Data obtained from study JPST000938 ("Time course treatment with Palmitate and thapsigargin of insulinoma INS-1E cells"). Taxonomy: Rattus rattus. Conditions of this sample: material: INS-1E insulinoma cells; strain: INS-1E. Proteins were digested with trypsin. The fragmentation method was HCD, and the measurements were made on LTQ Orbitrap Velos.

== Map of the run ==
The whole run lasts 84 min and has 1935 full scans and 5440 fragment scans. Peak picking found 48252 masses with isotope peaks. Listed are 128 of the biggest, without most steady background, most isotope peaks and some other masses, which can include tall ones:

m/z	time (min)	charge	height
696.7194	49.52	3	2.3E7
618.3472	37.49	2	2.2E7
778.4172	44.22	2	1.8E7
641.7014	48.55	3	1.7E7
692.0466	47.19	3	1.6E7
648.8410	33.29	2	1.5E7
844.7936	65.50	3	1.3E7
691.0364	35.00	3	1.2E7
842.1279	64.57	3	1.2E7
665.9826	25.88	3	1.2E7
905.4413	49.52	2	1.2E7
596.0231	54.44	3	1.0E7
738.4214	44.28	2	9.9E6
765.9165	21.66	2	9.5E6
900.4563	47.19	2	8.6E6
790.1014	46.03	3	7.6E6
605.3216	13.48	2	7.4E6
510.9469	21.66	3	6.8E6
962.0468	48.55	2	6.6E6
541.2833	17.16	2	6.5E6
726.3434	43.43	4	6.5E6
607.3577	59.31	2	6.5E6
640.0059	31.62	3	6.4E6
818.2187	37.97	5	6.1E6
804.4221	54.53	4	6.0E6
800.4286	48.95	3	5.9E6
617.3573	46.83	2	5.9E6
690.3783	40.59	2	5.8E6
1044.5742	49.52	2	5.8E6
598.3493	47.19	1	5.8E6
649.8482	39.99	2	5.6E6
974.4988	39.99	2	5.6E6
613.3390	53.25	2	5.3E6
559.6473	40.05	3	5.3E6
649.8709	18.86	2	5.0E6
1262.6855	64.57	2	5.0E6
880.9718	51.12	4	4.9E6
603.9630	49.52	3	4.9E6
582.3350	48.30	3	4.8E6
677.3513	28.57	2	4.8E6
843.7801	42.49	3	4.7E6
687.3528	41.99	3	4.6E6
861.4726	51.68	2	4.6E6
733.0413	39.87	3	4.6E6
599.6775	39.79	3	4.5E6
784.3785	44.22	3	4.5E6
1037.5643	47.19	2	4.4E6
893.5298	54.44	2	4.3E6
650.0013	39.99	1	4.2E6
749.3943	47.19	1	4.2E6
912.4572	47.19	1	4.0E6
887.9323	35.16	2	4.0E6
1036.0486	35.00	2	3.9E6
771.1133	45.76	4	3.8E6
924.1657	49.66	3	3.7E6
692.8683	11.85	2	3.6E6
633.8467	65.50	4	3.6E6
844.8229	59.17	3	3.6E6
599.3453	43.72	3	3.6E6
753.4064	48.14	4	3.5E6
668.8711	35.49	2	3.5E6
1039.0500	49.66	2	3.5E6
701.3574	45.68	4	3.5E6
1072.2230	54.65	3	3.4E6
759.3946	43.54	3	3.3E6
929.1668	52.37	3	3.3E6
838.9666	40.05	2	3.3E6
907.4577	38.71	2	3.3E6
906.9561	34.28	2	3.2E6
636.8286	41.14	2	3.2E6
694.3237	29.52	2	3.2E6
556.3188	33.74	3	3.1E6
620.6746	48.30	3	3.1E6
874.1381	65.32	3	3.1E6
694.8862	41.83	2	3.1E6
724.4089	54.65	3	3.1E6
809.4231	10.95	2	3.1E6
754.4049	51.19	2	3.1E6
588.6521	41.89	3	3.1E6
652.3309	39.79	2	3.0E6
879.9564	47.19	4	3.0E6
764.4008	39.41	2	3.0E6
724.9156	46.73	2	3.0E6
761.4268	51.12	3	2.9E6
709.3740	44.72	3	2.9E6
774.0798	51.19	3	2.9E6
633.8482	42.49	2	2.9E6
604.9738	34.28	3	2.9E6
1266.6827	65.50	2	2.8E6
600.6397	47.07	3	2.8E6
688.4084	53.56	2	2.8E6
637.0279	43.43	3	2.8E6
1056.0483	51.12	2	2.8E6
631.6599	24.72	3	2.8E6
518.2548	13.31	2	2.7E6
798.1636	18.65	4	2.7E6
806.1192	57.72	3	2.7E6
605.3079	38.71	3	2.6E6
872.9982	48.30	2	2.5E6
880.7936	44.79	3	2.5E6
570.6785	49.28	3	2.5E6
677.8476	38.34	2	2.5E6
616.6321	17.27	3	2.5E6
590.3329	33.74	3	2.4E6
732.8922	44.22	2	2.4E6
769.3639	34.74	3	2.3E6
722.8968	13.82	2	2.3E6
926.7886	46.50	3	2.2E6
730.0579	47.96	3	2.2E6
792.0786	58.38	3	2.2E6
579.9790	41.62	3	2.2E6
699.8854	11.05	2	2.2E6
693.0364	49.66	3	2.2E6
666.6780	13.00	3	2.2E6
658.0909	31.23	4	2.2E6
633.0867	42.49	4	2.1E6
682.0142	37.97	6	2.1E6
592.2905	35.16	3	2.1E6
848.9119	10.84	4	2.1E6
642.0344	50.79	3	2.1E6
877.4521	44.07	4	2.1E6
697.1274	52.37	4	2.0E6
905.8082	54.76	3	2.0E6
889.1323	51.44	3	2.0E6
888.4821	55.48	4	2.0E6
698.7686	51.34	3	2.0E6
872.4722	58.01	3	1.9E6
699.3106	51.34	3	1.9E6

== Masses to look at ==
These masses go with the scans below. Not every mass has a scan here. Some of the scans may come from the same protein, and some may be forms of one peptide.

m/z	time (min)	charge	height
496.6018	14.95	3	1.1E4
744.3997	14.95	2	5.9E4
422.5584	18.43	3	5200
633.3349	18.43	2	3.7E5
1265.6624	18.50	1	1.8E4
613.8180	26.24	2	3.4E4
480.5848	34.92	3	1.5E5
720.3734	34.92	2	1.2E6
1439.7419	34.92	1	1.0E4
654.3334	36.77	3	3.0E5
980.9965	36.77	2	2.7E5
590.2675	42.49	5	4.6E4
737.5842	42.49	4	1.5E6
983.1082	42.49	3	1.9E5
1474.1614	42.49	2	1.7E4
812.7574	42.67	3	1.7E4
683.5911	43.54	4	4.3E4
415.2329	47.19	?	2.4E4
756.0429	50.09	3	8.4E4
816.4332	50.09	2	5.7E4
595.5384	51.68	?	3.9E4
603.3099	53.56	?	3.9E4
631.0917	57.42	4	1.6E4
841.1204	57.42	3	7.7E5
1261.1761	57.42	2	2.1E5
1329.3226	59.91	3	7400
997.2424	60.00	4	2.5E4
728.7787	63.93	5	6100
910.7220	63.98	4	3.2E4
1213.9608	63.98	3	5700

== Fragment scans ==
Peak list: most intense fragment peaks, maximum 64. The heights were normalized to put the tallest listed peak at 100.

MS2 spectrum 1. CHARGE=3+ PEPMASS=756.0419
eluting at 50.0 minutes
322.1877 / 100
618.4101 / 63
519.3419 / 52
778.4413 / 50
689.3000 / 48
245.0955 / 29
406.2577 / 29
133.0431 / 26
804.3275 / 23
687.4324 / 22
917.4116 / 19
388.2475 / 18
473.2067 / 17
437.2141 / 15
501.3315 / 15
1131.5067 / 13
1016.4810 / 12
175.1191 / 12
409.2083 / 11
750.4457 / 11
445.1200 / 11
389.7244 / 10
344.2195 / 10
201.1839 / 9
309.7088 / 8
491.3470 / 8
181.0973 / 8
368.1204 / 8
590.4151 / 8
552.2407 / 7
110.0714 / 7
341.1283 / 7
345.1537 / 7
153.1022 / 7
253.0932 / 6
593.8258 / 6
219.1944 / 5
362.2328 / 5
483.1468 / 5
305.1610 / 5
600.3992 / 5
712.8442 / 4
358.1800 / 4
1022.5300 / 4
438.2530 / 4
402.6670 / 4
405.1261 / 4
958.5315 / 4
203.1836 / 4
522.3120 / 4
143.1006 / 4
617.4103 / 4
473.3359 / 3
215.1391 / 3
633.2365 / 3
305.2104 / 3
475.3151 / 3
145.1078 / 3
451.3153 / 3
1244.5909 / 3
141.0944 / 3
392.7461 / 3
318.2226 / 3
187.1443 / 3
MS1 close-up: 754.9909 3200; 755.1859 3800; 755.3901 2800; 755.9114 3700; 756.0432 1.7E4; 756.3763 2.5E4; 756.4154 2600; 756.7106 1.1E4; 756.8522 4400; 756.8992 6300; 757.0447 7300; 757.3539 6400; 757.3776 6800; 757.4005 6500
Marked peaks:
y1+ 175.12
y2+ 322.19
y3+ 437.21
y4+ 552.24
y5+ 689.30
y5++ 345.15
y6+ 804.33
y6++ 402.67
y7+ 917.41
y8+ 1016.48
y9+ 1131.51
y10+ 1244.59
b1+ 406.26
b2+ 519.34
b3+ 618.41
b4+ 778.44
b6+ 1022.53
y2-NH3+ 305.16
b2-H2O+ 501.33
b3-H2O+ 600.40
b6-CH4SO+ 958.53
a2+ 491.35
a3+ 590.42
a4+ 750.45
internal PM[Oxidation] 245.10
internal DH 253.09
internal PM[Oxidation]I 358.18
internal DHD 368.12
internal C[Carbamidomethyl]PM[Oxidation] 405.13
internal PM[Oxidation]ID 473.21
internal DHDD 483.15
Imm-H 110.07
Imm-C(cam) 133.04
whole tag 305.21
Rank 1: [iTRAQ8plex]-TIVC[Carbamidomethyl]PM[Oxidation]IDVIDHDDFR - 0.99
Source protein: Polypeptide N-acetylgalactosaminyltransferase 10 (Galnt10, Q925R7, Rattus norvegicus)

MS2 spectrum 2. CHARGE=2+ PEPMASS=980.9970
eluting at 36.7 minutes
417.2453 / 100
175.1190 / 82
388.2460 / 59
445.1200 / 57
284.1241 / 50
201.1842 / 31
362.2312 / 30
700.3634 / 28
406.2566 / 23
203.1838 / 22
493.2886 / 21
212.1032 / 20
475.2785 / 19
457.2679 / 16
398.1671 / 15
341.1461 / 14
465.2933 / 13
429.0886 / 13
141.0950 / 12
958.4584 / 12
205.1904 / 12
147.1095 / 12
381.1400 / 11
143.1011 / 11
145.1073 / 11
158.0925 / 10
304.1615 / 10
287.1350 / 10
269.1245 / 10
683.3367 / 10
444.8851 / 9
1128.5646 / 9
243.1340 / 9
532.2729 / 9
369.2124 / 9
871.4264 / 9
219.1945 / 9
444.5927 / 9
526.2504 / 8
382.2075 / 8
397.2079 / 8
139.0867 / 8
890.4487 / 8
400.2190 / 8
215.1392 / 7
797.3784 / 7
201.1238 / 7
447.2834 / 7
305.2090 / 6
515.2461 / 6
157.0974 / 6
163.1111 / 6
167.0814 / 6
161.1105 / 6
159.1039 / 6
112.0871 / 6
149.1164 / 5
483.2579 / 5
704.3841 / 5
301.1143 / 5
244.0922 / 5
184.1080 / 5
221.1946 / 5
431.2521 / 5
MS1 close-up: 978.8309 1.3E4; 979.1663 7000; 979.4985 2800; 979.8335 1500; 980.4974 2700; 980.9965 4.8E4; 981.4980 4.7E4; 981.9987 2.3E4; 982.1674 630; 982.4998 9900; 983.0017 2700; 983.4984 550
Marked peaks:
y1+ 175.12
y2+ 304.16
y3+ 417.25
y4+ 532.27
y6+ 700.36
y8+ 871.43
y9+ 958.46
y11+ 1128.56
b1+ 406.26
b2+ 493.29
b4+ 704.38
b6+ 890.45
y1-NH3+ 158.09
y2-NH3+ 287.14
y3-NH3+ 400.22
y4-NH3+ 515.25
y6-NH3+ 683.34
y7-NH3+ 797.38
b2-H2O+ 475.28
a2+ 465.29
internal PN-CO 184.11
internal LS 201.12
internal PN 212.10
internal LE-CO 215.14
internal LE 243.13
internal NE 244.09
internal GNP 269.12
internal PAD 284.12
internal NEG 301.11
internal PNE 341.15
internal PADL 397.21
internal PNEG 398.17
internal PADLE 526.25
Imm-R-NH3 112.09
whole tag 305.21
Rank 1: [iTRAQ8plex]-TSPNEGLSGNPADLER - 0.99
Source protein: Plasma membrane calcium-transporting ATPase 1 (Atp2b1, P11505, Rattus norvegicus)

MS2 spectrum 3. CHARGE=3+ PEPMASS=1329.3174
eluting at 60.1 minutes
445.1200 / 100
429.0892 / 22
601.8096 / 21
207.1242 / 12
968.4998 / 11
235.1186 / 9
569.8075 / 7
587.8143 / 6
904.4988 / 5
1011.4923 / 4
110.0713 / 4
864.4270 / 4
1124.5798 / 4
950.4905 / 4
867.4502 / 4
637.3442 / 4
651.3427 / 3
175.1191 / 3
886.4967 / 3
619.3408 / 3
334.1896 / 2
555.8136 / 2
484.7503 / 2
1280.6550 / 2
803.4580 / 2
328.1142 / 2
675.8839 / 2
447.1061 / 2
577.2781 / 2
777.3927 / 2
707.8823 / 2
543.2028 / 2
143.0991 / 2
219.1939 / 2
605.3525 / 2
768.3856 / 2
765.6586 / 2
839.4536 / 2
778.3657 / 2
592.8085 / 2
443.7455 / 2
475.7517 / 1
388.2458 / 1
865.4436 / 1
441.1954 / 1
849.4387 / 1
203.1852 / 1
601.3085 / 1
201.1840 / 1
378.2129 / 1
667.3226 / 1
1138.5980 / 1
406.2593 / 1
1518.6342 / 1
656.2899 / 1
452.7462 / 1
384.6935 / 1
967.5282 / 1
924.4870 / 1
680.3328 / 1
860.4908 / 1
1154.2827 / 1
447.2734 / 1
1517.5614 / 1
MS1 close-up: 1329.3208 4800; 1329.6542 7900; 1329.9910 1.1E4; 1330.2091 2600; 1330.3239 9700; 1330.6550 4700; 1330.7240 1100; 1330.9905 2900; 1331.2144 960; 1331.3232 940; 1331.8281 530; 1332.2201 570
Marked peaks:
y1+ 175.12
y4+ 577.28
y6+ 777.39
y7+ 864.43
y8+ 1011.49
y9+ 1124.58
y11+ 1280.66
b1+ 406.26
b5+ 768.39
b6+ 867.45
b7+ 968.50
b9++ 601.81
b10++ 651.34
b11++ 707.88
b6-CH4SO+ 803.46
b6-H2O+ 849.44
b7-CH4SO+ 904.50
b7-H2O+ 950.49
b9-H2O++ 592.81
a6+ 839.45
internal PDD 328.11
internal PHV 334.19
internal LPDD 441.20
internal PHVL 447.27
internal PDDSQ 543.20
internal PDDSQL 656.29
Imm-H 110.07
y7+ isotope 865.44
Rank 1: [iTRAQ8plex]-TGGM[Oxidation]TVTPHVLPDDSQLDTYEQGVLFSSLC[Carbamidomethyl]LER - 0.90
Source protein: Presequence protease, mitochondrial (Pitrm1, A0A0G2K6D5, Rattus norvegicus)

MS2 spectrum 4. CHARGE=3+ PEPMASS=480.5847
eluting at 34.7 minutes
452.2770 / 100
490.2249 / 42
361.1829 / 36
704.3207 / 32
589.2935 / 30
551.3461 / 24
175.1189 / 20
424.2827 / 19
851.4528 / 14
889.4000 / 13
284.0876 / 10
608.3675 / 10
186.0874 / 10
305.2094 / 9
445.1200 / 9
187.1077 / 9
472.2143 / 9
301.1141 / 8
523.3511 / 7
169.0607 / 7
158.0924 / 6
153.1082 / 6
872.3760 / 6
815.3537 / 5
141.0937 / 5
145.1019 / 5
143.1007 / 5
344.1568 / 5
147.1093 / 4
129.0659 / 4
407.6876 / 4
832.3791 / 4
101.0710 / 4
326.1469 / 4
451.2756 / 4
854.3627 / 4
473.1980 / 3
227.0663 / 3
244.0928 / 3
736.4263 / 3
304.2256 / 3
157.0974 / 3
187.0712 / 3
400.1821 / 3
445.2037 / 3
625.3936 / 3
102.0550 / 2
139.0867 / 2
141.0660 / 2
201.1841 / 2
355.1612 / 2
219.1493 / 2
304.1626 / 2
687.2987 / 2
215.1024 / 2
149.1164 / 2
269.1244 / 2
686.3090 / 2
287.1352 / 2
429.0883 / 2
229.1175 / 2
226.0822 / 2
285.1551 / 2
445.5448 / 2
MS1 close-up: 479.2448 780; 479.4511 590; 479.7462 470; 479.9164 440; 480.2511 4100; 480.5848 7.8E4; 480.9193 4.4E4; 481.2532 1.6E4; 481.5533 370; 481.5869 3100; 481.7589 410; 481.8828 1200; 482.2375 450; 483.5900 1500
Marked peaks:
y1+ 175.12
y2+ 304.16
y3+ 361.18
y4+ 490.22
y5+ 589.29
y6+ 704.32
y7+ 832.38
y8+ 889.40
y8++ 445.20
b1+ 452.28
b2+ 551.35
b3+ 608.37
b4+ 736.43
b5+ 851.45
y1-NH3+ 158.09
y2-NH3+ 287.14
y3-NH3+ 344.16
y4-H2O+ 472.21
y4-NH3+ 473.20
y6-H2O+ 686.31
y6-NH3+ 687.30
y7-NH3+ 815.35
y7-H2O++ 407.69
y8-NH3+ 872.38
a1+ 424.28
a2+ 523.35
internal VG 157.10
internal EG-H2O 169.06
internal GQ 186.09
internal EG 187.07
internal DV-CO 187.11
internal DV 215.10
internal VE 229.12
internal QD 244.09
internal VGQ 285.16
internal GQD 301.11
internal VGQD 400.18
Imm-Q 101.07
Imm-E 102.06
whole tag 305.21
Rank 1: [iTRAQ8plex]-FVGQDVEGER - 0.99
Source protein: CTP synthase (Ctps1, A0ABK0L143, Rattus norvegicus)

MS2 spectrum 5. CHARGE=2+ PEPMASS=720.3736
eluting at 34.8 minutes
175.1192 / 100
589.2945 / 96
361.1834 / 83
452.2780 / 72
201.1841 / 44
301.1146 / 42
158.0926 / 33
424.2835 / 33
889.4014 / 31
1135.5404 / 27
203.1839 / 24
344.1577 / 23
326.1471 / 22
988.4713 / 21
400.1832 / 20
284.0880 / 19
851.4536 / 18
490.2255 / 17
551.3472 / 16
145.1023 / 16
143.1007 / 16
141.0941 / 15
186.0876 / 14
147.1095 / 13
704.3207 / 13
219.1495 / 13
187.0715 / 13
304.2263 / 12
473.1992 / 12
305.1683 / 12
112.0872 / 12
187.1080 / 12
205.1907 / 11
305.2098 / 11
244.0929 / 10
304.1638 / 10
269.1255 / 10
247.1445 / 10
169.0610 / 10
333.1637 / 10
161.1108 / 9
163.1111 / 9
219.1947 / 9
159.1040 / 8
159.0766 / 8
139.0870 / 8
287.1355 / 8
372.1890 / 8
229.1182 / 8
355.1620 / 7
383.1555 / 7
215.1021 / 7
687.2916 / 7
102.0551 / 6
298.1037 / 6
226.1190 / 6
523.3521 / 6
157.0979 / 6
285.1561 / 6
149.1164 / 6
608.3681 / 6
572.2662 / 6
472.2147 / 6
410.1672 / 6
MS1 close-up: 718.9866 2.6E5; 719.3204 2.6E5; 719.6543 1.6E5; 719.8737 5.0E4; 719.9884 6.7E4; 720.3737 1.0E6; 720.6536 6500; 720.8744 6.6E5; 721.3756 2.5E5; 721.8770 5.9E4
The same neutral mass as scan 4, in a different charge state and at about the same time. Recurring here: scan 4's b5+, y1+, y2+, y3+, y4+, y5+, y6+ and y8+.
Marked peaks:
y1+ 175.12
y2+ 304.16
y3+ 361.18
y4+ 490.23
y5+ 589.29
y6+ 704.32
y8+ 889.40
y9+ 988.47
b1+ 452.28
b2+ 551.35
b3+ 608.37
b5+ 851.45
y1-NH3+ 158.09
y2-NH3+ 287.14
y3-NH3+ 344.16
y4-H2O+ 472.21
y4-NH3+ 473.20
y5-NH3+ 572.27
y6-NH3+ 687.29
a1+ 424.28
a2+ 523.35
internal VG 157.10
internal EG-CO 159.08
internal EG-H2O 169.06
internal GQ 186.09
internal EG 187.07
internal DV-CO 187.11
internal DV 215.10
internal VE 229.12
internal QD 244.09
internal VGQ 285.16
internal GQD 301.11
internal VGQD 400.18
Imm-E 102.06
Imm-R-NH3 112.09
whole tag 305.21
Rank 1: [iTRAQ8plex]-FVGQDVEGER - 0.99
Source protein: CTP synthase (Ctps1, A0ABK0L143, Rattus norvegicus)

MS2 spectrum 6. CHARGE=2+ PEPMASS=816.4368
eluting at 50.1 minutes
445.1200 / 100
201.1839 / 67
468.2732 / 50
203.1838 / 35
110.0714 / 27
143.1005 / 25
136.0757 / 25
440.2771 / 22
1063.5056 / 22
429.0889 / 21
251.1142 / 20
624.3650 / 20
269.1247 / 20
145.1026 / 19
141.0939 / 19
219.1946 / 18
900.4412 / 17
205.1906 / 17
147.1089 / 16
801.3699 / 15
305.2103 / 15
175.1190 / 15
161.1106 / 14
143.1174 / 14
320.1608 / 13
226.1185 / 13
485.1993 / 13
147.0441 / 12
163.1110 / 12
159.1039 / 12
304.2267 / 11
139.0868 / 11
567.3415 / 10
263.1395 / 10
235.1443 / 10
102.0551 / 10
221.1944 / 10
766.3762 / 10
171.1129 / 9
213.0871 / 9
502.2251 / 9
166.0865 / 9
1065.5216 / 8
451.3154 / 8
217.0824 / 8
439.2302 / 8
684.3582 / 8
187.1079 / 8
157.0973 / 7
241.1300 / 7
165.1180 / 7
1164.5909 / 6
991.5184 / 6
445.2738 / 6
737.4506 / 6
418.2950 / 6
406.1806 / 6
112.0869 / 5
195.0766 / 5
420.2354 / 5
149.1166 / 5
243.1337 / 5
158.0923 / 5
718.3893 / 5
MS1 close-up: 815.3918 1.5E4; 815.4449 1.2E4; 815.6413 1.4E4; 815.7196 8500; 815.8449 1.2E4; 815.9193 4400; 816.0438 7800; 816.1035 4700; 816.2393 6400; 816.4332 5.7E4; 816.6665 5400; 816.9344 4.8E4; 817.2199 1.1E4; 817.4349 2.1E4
Marked peaks:
y1+ 166.09
y6+ 766.38
y9+ 1065.52
y10+ 1164.59
b1+ 468.27
b2+ 567.34
b3+ 624.37
b4+ 737.45
b9++ 684.36
a1+ 440.28
Imm-E 102.06
Imm-R-NH3 112.09
Imm-Y 136.08
whole tag 305.21
Rank 1: [iTRAQ8plex]-YVGIERETDVF - 0.85; else anything else - 0.15
Source protein: [histone H3]-lysine(27) N-trimethyltransferase (Ezh1, F1LZH3, Rattus norvegicus)

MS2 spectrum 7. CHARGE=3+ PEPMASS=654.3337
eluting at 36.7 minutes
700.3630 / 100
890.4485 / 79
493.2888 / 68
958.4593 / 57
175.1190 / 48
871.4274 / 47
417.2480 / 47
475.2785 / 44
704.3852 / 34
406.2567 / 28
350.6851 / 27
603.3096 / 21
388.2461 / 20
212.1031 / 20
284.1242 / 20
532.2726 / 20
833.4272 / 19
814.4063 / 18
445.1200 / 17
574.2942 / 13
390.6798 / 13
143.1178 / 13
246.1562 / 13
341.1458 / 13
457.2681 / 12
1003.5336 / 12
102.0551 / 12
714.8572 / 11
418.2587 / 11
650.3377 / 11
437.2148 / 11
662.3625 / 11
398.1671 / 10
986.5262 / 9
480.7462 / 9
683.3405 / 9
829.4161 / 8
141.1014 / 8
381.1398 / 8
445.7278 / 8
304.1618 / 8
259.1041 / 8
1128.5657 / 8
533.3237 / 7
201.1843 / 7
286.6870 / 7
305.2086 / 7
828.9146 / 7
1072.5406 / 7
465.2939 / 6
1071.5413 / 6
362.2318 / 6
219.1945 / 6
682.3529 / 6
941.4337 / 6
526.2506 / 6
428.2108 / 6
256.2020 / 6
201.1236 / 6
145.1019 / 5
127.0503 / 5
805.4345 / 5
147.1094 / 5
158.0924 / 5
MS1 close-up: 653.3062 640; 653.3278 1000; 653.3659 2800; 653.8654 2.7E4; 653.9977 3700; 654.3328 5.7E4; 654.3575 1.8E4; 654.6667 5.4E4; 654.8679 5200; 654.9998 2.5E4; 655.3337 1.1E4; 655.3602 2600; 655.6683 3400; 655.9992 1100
Same neutral mass as scan 2, in a different charge state and at about the same time. Recurring here: scan 2's y1+, y2+, y3+, y4+, y6+, y8+, y9+ and y11+.
Marked peaks:
y1+ 175.12
y2+ 304.16
y3+ 417.25
y4+ 532.27
y5+ 603.31
y6+ 700.36
y6++ 350.69
y7+ 814.41
y8+ 871.43
y9+ 958.46
y10+ 1071.54
y11+ 1128.57
b1+ 406.26
b2+ 493.29
b4+ 704.39
b5+ 833.43
b6+ 890.45
b7+ 1003.53
y1-NH3+ 158.09
y6-H2O+ 682.35
y6-NH3+ 683.34
y9-NH3+ 941.43
b2-H2O+ 475.28
a2+ 465.29
a5+ 805.43
internal LS 201.12
internal PN 212.10
internal SGN 259.10
internal PAD 284.12
internal PNE 341.15
internal PNEG 398.17
internal PADLE 526.25
Imm-E 102.06
whole tag 305.21
y3+ isotope 418.26
y10+ isotope 1072.54
Rank 1: [iTRAQ8plex]-TSPNEGLSGNPADLER - 0.99
Source protein: Plasma membrane calcium-transporting ATPase 1 (Atp2b1, P11505, Rattus norvegicus)

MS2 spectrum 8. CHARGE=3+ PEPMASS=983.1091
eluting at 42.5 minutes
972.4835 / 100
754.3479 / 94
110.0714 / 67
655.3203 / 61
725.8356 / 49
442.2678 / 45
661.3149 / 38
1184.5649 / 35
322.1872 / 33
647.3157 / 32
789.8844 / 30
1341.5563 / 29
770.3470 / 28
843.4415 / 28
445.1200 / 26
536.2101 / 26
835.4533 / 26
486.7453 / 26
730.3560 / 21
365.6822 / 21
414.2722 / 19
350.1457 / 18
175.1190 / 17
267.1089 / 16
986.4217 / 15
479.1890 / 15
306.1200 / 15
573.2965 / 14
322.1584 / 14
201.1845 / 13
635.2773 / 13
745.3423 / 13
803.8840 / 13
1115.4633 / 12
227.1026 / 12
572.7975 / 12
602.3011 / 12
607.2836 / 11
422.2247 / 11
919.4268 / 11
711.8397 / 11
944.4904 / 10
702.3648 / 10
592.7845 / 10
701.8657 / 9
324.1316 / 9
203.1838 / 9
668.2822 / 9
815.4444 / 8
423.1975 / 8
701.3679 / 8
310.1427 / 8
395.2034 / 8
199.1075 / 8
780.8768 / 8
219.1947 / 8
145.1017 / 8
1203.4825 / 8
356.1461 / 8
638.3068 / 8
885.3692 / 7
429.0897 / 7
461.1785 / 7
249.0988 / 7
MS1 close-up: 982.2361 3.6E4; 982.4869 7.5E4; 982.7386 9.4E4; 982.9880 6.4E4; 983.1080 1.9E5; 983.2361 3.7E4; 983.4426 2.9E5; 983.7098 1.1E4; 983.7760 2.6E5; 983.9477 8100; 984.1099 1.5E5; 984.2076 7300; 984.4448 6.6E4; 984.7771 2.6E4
Marked peaks:
y1+ 175.12
y2+ 322.19
y5+ 655.32
y6+ 770.35
y7+ 885.37
y8+ 986.42
y9+ 1115.46
y11+ 1341.56
b1+ 442.27
b2+ 602.30
b3+ 730.36
b3++ 365.68
b4+ 843.44
b4++ 422.22
b5+ 972.48
b5++ 486.75
b7+ 1184.56
b7++ 592.78
b8++ 661.31
b9++ 725.84
b10++ 754.35
b11++ 803.88
b10-H2O++ 745.34
a1+ 414.27
a3+ 702.36
a4+ 815.44
a5+ 944.49
internal EP-CO 199.11
internal EP 227.10
internal HE-H2O 249.10
internal HE 267.11
internal HEG-H2O 306.12
internal HEG 324.13
internal PDH 350.15
internal PEE 356.15
internal HEGV 423.20
internal EPDH 479.19
internal PDHEG 536.21
internal PDHEGV 635.28
Imm-H 110.07
Rank 1: [iTRAQ8plex]-HC[Carbamidomethyl]QLEPDHEGVPEETDDFGEFR - 0.99
Source protein: Transportin 3 (Tnpo3, D4AAM0, Rattus norvegicus)

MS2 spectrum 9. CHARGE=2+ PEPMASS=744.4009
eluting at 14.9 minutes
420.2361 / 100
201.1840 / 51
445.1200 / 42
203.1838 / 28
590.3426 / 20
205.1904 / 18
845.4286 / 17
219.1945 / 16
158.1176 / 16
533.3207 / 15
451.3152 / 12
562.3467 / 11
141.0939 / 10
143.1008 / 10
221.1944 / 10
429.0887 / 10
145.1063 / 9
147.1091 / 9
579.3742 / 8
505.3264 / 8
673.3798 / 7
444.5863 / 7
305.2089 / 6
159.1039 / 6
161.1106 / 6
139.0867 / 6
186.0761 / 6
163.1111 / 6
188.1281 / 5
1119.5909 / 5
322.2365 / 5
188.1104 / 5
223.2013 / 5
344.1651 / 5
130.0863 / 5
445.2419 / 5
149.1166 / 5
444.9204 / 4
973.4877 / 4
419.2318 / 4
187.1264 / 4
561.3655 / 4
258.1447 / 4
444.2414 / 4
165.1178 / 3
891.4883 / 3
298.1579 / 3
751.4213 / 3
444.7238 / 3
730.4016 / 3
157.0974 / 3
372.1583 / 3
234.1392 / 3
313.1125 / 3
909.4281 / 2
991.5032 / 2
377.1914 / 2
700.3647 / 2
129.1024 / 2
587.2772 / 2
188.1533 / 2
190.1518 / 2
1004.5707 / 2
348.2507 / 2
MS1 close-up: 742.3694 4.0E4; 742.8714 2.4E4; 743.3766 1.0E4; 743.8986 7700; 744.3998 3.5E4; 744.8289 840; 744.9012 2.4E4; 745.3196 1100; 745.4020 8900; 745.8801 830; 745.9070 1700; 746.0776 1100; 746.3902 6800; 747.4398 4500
Marked peaks:
y1+ 451.32
y2+ 579.37
y4+ 751.42
b1+ 420.24
b2+ 533.32
b3+ 590.34
b6+ 909.43
y2-H2O+ 561.37
y6-CH4SO+ 891.49
y7-CH4SO+ 1004.57
b4-CH4SO+ 673.38
b5-CH4SO+ 730.40
b6-CH4SO+ 845.43
b7-CH4SO+ 973.49
a2+ 505.33
a3+ 562.35
whole tag 305.21
Rank 1: [iTRAQ8plex]-DLGM[Oxidation]GDQK[iTRAQ8plex] - 0.99
Source protein: Sodium/hydrogen exchanger (Slc9a7, A0ABK0LXD6, Rattus norvegicus)

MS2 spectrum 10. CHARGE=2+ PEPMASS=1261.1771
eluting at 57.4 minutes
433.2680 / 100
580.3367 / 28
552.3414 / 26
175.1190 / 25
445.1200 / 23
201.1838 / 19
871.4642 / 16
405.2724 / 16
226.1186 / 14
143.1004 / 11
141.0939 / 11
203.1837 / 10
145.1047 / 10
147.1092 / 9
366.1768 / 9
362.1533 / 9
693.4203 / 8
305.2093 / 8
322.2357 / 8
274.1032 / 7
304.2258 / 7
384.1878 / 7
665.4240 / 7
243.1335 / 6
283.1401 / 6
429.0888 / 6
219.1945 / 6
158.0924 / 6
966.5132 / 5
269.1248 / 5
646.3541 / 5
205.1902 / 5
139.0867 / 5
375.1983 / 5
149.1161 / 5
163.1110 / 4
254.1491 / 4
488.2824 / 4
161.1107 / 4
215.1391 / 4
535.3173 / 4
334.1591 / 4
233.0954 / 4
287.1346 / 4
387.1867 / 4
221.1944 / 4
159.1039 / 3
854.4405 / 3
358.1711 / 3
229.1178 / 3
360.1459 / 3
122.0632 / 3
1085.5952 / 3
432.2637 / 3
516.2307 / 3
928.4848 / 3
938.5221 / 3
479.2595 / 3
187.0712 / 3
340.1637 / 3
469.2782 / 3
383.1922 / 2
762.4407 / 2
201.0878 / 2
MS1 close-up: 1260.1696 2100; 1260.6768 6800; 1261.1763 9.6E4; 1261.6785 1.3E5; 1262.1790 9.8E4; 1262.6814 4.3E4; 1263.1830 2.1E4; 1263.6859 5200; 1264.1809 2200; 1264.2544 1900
Marked peaks:
y1+ 175.12
y3+ 375.20
y4+ 488.28
y6+ 646.35
y8+ 871.46
y10+ 1085.60
b1+ 433.27
b2+ 580.34
b3+ 693.42
b6+ 966.51
y1-NH3+ 158.09
y2-NH3+ 287.13
y3-NH3+ 358.17
y8-NH3+ 854.44
b4-H2O+ 762.44
a1+ 405.27
a2+ 552.34
a3+ 665.42
a6+ 938.52
internal GE 187.07
internal AE 201.09
internal LT 215.14
internal PQ 226.12
internal EV 229.12
internal EL 243.13
internal SGE 274.10
internal PQG 283.14
internal TPQG 384.19
internal LSGE 387.19
whole tag 305.21
Rank 1: [iTRAQ8plex]-QFLSGELEVELTPQGTLAER - 0.99
Source protein: Succinyl-CoA:3-ketoacid coenzyme A transferase 1, mitochondrial (Oxct1, B2GV06, Rattus norvegicus)

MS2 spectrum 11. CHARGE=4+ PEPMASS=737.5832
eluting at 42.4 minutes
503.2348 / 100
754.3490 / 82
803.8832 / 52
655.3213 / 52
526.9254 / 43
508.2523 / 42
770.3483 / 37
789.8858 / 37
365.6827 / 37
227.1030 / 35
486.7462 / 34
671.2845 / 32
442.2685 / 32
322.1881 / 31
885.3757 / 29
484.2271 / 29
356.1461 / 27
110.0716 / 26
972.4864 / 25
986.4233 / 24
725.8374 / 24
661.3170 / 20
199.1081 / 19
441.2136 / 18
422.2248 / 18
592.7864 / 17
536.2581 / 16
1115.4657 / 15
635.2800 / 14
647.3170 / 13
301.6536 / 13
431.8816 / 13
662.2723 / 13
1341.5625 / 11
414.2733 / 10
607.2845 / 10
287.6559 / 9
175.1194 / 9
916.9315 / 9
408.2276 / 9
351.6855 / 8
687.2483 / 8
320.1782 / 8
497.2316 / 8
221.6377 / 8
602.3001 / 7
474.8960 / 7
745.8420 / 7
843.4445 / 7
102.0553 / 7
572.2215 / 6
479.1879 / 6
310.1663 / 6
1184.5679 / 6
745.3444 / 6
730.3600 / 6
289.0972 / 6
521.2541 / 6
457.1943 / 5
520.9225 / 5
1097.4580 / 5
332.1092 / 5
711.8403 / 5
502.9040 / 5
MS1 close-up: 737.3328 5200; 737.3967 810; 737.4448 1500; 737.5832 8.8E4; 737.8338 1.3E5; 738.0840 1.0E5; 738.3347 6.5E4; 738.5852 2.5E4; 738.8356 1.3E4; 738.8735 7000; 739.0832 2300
Same neutral mass as scan 8, in a different charge state and at about the same time. Shared peaks include that scan's y1+, y2+, y5+, y6+, y7+, y8+, y9+ and y11+.
Marked peaks:
y1+ 175.12
y2+ 322.19
y4+ 508.25
y5+ 655.32
y6+ 770.35
y7+ 885.38
y8+ 986.42
y9+ 1115.47
y11+ 1341.56
y11++ 671.28
b1+ 442.27
b1++ 221.64
b2+ 602.30
b2++ 301.65
b3+ 730.36
b3++ 365.68
b4+ 843.44
b4++ 422.22
b5+ 972.49
b5++ 486.75
b7+ 1184.57
b7++ 592.79
b8++ 661.32
b8+++ 441.21
b9++ 725.84
b9+++ 484.23
b10++ 754.35
b10+++ 503.23
b11++ 803.88
b11+++ 536.26
b13++ 916.93
y9-H2O+ 1097.46
y11-H2O++ 662.27
b10-H2O++ 745.34
b10-NH3++ 745.84
a1+ 414.27
internal EP-CO 199.11
internal EP 227.10
internal C[Carbamidomethyl]Q 289.10
internal TDD 332.11
internal PEE 356.15
internal PEET 457.19
internal EPDH 479.19
internal PEETD 572.22
internal PDHEGV 635.28
internal PEETDD 687.25
Imm-E 102.06
Imm-H 110.07
Rank 1: [iTRAQ8plex]-HC[Carbamidomethyl]QLEPDHEGVPEETDDFGEFR - 0.99
Source protein: Transportin 3 (Tnpo3, D4AAM0, Rattus norvegicus)

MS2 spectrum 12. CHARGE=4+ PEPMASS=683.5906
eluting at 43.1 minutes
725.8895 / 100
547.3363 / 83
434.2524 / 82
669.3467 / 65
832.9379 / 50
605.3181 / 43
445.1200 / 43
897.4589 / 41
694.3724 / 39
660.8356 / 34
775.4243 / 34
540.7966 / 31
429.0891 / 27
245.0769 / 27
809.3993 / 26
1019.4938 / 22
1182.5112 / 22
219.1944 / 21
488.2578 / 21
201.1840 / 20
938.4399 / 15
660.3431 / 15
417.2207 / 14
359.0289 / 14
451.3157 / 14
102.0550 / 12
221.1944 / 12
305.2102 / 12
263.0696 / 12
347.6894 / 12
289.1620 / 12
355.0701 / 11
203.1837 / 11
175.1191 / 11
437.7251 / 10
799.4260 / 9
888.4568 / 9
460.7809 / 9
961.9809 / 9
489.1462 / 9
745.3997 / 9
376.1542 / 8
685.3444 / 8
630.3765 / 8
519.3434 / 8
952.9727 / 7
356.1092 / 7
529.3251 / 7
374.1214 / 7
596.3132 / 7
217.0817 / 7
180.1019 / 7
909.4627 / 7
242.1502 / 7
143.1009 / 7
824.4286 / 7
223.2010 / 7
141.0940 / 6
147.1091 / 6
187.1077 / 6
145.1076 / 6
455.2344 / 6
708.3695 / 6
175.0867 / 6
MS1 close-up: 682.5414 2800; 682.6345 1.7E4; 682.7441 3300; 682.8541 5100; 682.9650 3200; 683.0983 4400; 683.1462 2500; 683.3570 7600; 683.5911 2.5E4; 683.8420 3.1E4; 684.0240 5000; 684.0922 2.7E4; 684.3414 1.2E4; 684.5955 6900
Marked peaks:
y1+ 175.12
y2+ 289.16
y3+ 417.22
y4+ 488.26
y5++ 460.78
y6++ 540.80
y7++ 605.32
y8++ 669.35
y9++ 725.89
y10++ 775.42
y11++ 832.94
y12++ 897.46
y13++ 961.98
y14++ 1019.49
b1+ 434.25
b2+ 547.34
b3+ 694.37
b4+ 809.40
b5+ 938.44
b7+ 1182.51
y7-H2O++ 596.31
y8-H2O++ 660.34
y8-NH3++ 660.84
y11-NH3++ 824.43
y12-H2O++ 888.46
y13-H2O++ 952.97
b2-H2O+ 529.33
b3-CH4SO+ 630.38
b4-CH4SO+ 745.40
a2+ 519.34
internal DE-CO 217.08
internal LQ 242.15
internal DE 245.08
internal M[Oxidation]D 263.07
internal DEE-H2O 356.11
internal DEE 374.12
internal LM[Oxidation]D 376.15
internal DEED 489.15
Imm-E 102.06
whole tag 305.21
Rank 1: [iTRAQ8plex]-ELM[Oxidation]DEEDVLQEC[Carbamidomethyl]K[iTRAQ8plex]AQNR - 0.99
Source protein: Protein phosphatase 6, regulatory subunit 3 (Ppp6r3, A0ABK0LZ23, Rattus norvegicus)

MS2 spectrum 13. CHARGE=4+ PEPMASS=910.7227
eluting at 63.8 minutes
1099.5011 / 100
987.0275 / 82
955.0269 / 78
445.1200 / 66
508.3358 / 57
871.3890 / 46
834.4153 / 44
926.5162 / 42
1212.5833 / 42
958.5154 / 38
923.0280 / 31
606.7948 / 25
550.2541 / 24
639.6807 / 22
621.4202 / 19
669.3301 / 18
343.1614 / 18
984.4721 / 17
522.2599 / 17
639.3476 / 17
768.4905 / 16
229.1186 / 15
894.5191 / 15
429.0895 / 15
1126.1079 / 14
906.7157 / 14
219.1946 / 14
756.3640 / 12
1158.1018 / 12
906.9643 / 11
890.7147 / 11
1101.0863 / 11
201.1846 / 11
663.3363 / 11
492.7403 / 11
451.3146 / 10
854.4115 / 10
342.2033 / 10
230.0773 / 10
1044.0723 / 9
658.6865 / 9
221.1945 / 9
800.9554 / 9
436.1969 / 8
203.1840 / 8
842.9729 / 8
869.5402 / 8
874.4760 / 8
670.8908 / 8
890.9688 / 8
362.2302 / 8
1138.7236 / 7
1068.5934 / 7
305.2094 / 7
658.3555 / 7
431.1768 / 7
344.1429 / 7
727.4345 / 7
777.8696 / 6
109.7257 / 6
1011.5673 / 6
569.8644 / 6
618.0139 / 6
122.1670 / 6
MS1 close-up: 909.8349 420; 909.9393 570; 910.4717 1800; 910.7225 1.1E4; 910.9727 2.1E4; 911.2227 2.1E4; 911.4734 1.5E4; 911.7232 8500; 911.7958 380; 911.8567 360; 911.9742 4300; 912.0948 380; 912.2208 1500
Marked peaks:
y1+ 451.31
y2+ 508.34
y3+ 621.42
y4+ 768.49
y5+ 869.54
y7+ 1138.72
y7++ 569.86
y9++ 670.89
y10++ 727.43
y11++ 800.96
y12++ 874.48
y14++ 958.52
y14+++ 639.35
y15++ 987.03
y15+++ 658.36
y18++ 1158.10
b1+ 362.23
b2+ 522.26
b3+ 669.33
b4+ 756.36
b5+ 871.39
b6+ 984.47
b7+ 1099.50
b8+ 1212.58
y14-CH4SO++ 926.52
y15-CH4SO++ 955.03
y18-CH4SO++ 1126.11
internal DL 229.12
internal DN 230.08
internal LDL 342.20
internal IDN 343.16
internal DLD 344.14
internal SDLD 431.18
whole tag 305.21
y14+++ isotope 639.68
y15+++ isotope 658.69
Rank 1: [iTRAQ8plex]-GC[Carbamidomethyl]FSDLDLIDNLGPAM[Oxidation]M[Oxidation]LSDRLTFLGK[iTRAQ8plex] - 0.99
Source protein: Nuclear pore complex protein Nup85 (Nup85, Q4QQS8, Rattus norvegicus)

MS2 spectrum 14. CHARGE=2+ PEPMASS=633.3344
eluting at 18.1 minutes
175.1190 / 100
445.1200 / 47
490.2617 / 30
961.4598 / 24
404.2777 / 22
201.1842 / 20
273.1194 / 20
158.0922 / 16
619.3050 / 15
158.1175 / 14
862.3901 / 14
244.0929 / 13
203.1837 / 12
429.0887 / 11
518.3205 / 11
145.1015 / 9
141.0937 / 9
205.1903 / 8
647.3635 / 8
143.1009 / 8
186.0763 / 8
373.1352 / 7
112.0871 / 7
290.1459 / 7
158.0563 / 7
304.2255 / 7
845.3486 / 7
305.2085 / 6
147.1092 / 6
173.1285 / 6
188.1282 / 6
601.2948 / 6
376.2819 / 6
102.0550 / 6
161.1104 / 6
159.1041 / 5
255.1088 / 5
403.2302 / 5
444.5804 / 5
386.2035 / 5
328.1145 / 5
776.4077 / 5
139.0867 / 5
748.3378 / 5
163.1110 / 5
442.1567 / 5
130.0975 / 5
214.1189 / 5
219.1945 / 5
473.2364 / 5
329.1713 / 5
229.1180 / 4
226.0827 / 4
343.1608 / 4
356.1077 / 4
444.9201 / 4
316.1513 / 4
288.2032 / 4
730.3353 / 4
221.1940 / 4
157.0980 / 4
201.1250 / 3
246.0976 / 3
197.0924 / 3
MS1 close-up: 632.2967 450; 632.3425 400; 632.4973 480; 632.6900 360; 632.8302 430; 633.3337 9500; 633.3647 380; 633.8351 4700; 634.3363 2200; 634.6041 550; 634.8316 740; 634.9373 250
Marked peaks:
y1+ 175.12
y2+ 290.15
y3+ 403.23
y4+ 490.26
y5+ 619.31
y7+ 862.39
b1+ 404.28
b2+ 518.32
b3+ 647.36
b4+ 776.41
y1-NH3+ 158.09
y2-NH3+ 273.12
y3-NH3+ 386.20
y4-NH3+ 473.24
y5-H2O+ 601.29
y6-H2O+ 730.34
a1+ 376.28
internal SL-CO 173.13
internal SL 201.13
internal NE-H2O 226.08
internal LD 229.12
internal NE 244.09
internal SLD 316.15
internal NEE 373.14
Imm-E 102.06
Imm-R-NH3 112.09
whole tag 305.21
Rank 1: [iTRAQ8plex]-VNEESLDR - 0.99
Source protein: Abraxas 2, BRISC complex subunit (Abraxas2, D4A415, Rattus norvegicus)

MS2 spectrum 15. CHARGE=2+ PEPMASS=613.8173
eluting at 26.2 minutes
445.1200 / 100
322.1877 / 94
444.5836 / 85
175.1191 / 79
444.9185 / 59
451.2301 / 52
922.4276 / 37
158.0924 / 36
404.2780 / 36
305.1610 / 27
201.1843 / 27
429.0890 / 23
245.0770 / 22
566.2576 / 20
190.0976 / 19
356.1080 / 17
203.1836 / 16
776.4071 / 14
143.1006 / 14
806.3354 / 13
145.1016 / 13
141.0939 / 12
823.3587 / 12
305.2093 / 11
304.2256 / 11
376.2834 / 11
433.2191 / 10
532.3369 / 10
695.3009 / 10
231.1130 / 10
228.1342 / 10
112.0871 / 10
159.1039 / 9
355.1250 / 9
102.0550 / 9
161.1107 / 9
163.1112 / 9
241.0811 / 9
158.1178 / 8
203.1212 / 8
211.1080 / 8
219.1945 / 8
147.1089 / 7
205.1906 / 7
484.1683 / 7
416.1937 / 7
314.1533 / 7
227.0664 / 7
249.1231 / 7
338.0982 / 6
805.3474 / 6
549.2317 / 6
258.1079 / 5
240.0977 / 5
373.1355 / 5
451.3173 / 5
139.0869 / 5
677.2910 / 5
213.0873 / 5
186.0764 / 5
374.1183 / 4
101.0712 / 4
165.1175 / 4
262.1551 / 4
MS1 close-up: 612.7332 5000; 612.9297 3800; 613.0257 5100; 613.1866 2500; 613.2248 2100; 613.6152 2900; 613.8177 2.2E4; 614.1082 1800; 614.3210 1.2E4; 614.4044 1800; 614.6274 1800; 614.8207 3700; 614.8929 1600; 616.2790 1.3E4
Marked peaks:
y1+ 175.12
y2+ 322.19
y3+ 451.23
y4+ 566.26
y5+ 695.30
y6+ 823.36
b1+ 404.28
b2+ 532.34
b4+ 776.41
y1-NH3+ 158.09
y2-NH3+ 305.16
y3-H2O+ 433.22
y4-NH3+ 549.23
y5-H2O+ 677.29
y6-H2O+ 805.35
y6-NH3+ 806.34
a1+ 376.28
internal QED-H2O 355.13
internal EDE-H2O 356.11
internal QED 373.14
internal EDE 374.12
Imm-Q 101.07
Imm-E 102.06
Imm-R-NH3 112.09
whole tag 305.21
Rank 1: [iTRAQ8plex]-VQEDEFR - 0.99
Source protein: Prostaglandin F2 receptor negative regulator (Ptgfrn, Q62786, Rattus norvegicus)

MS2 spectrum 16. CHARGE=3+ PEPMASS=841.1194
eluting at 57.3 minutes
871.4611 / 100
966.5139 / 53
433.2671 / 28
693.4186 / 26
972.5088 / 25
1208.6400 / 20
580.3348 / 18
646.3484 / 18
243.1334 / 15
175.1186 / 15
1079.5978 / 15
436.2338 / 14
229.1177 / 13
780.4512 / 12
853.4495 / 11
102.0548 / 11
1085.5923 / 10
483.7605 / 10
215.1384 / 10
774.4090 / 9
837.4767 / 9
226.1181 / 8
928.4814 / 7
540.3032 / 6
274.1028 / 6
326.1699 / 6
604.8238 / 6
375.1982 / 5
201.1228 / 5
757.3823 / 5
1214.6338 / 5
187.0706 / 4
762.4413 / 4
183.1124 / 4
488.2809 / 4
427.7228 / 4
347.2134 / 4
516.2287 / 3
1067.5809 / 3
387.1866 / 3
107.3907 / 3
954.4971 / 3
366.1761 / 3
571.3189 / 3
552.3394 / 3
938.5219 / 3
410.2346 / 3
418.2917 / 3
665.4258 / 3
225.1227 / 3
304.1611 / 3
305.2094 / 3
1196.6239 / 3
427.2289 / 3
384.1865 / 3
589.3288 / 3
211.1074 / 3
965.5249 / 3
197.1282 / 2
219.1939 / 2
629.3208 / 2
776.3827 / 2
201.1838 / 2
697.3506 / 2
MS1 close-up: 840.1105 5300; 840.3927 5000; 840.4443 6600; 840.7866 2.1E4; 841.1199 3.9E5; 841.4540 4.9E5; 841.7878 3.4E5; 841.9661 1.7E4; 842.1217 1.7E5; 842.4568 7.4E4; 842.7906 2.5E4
The same neutral mass as scan 10, in a different charge state and at about the same time. The peaks in common include that scan's b3+, b6+, y1+, y3+, y4+, y6+, y8+ and y10+.
Marked peaks:
y1+ 175.12
y2+ 304.16
y3+ 375.20
y4+ 488.28
y5+ 589.33
y6+ 646.35
y7+ 774.41
y8+ 871.46
y8++ 436.23
y9+ 972.51
y10+ 1085.59
y11+ 1214.63
b1+ 433.27
b2+ 580.33
b3+ 693.42
b4+ 780.45
b5+ 837.48
b6+ 966.51
b7+ 1079.60
b8+ 1208.64
y5-H2O+ 571.32
y6-NH3+ 629.32
y7-NH3+ 757.38
y8-H2O+ 853.45
y8-H2O++ 427.23
y8-NH3++ 427.72
y9-H2O+ 954.50
y10-H2O+ 1067.58
y11-H2O+ 1196.62
b4-H2O+ 762.44
a2+ 552.34
a3+ 665.43
a6+ 938.52
internal LS-H2O 183.11
internal GE 187.07
internal LT-H2O 197.13
internal LS 201.12
internal EV-H2O 211.11
internal LT 215.14
internal EL-H2O 225.12
internal PQ 226.12
internal EV 229.12
internal EL 243.13
internal SGE 274.10
internal TPQG 384.19
internal LSGE 387.19
Imm-E 102.05
whole tag 305.21
Rank 1: [iTRAQ8plex]-QFLSGELEVELTPQGTLAER - 0.99
Source protein: Succinyl-CoA:3-ketoacid coenzyme A transferase 1, mitochondrial (Oxct1, B2GV06, Rattus norvegicus)

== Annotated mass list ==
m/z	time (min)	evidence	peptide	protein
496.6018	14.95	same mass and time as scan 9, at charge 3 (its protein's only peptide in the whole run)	[iTRAQ8plex]-DLGM[Oxidation]GDQK[iTRAQ8plex]	Slc9a7 (rests on one peptide)
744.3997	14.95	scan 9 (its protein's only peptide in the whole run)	[iTRAQ8plex]-DLGM[Oxidation]GDQK[iTRAQ8plex]	Slc9a7 (rests on one peptide)
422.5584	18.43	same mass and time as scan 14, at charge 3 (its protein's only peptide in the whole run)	[iTRAQ8plex]-VNEESLDR	Abraxas2 (rests on one peptide)
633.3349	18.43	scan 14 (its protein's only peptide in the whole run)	[iTRAQ8plex]-VNEESLDR	Abraxas2 (rests on one peptide)
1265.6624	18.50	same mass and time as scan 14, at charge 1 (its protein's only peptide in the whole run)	[iTRAQ8plex]-VNEESLDR	Abraxas2 (rests on one peptide)
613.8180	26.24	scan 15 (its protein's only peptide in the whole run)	[iTRAQ8plex]-VQEDEFR	Ptgfrn (rests on one peptide)
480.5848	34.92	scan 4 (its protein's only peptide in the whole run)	[iTRAQ8plex]-FVGQDVEGER	Ctps1 (rests on one peptide)
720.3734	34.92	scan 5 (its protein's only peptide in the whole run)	[iTRAQ8plex]-FVGQDVEGER	Ctps1 (rests on one peptide)
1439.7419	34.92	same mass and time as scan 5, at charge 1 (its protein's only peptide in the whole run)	[iTRAQ8plex]-FVGQDVEGER	Ctps1 (rests on one peptide)
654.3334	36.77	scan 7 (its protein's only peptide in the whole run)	[iTRAQ8plex]-TSPNEGLSGNPADLER	Atp2b1 (rests on one peptide)
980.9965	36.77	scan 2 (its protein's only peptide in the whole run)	[iTRAQ8plex]-TSPNEGLSGNPADLER	Atp2b1 (rests on one peptide)
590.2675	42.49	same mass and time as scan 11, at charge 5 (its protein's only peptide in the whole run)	[iTRAQ8plex]-HC[Carbamidomethyl]QLEPDHEGVPEETDDFGEFR	Tnpo3 (rests on one peptide)
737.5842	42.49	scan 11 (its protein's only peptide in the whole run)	[iTRAQ8plex]-HC[Carbamidomethyl]QLEPDHEGVPEETDDFGEFR	Tnpo3 (rests on one peptide)
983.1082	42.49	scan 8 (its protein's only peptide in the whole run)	[iTRAQ8plex]-HC[Carbamidomethyl]QLEPDHEGVPEETDDFGEFR	Tnpo3 (rests on one peptide)
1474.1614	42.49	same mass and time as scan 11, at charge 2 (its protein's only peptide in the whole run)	[iTRAQ8plex]-HC[Carbamidomethyl]QLEPDHEGVPEETDDFGEFR	Tnpo3 (rests on one peptide)
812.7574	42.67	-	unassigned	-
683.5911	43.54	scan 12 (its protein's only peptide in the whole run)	[iTRAQ8plex]-ELM[Oxidation]DEEDVLQEC[Carbamidomethyl]K[iTRAQ8plex]AQNR	Ppp6r3 (rests on one peptide)
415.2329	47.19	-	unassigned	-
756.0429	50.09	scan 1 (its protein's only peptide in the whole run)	[iTRAQ8plex]-TIVC[Carbamidomethyl]PM[Oxidation]IDVIDHDDFR	Galnt10 (rests on one peptide)
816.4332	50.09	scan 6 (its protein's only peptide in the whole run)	[iTRAQ8plex]-YVGIERETDVF	Ezh1 (rests on one peptide)
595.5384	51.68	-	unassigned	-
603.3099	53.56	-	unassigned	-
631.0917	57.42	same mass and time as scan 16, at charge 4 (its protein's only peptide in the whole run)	[iTRAQ8plex]-QFLSGELEVELTPQGTLAER	Oxct1 (rests on one peptide)
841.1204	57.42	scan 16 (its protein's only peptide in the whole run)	[iTRAQ8plex]-QFLSGELEVELTPQGTLAER	Oxct1 (rests on one peptide)
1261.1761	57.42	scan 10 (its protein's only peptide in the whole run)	[iTRAQ8plex]-QFLSGELEVELTPQGTLAER	Oxct1 (rests on one peptide)
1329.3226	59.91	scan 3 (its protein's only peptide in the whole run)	[iTRAQ8plex]-TGGM[Oxidation]TVTPHVLPDDSQLDTYEQGVLFSSLC[Carbamidomethyl]LER	Pitrm1 (rests on one peptide)
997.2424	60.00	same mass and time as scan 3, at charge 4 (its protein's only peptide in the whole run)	[iTRAQ8plex]-TGGM[Oxidation]TVTPHVLPDDSQLDTYEQGVLFSSLC[Carbamidomethyl]LER	Pitrm1 (rests on one peptide)
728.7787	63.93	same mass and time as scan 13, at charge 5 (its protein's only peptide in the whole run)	[iTRAQ8plex]-GC[Carbamidomethyl]FSDLDLIDNLGPAM[Oxidation]M[Oxidation]LSDRLTFLGK[iTRAQ8plex]	Nup85 (rests on one peptide)
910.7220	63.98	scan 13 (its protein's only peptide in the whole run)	[iTRAQ8plex]-GC[Carbamidomethyl]FSDLDLIDNLGPAM[Oxidation]M[Oxidation]LSDRLTFLGK[iTRAQ8plex]	Nup85 (rests on one peptide)
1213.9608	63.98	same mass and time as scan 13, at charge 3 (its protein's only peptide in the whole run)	[iTRAQ8plex]-GC[Carbamidomethyl]FSDLDLIDNLGPAM[Oxidation]M[Oxidation]LSDRLTFLGK[iTRAQ8plex]	Nup85 (rests on one peptide)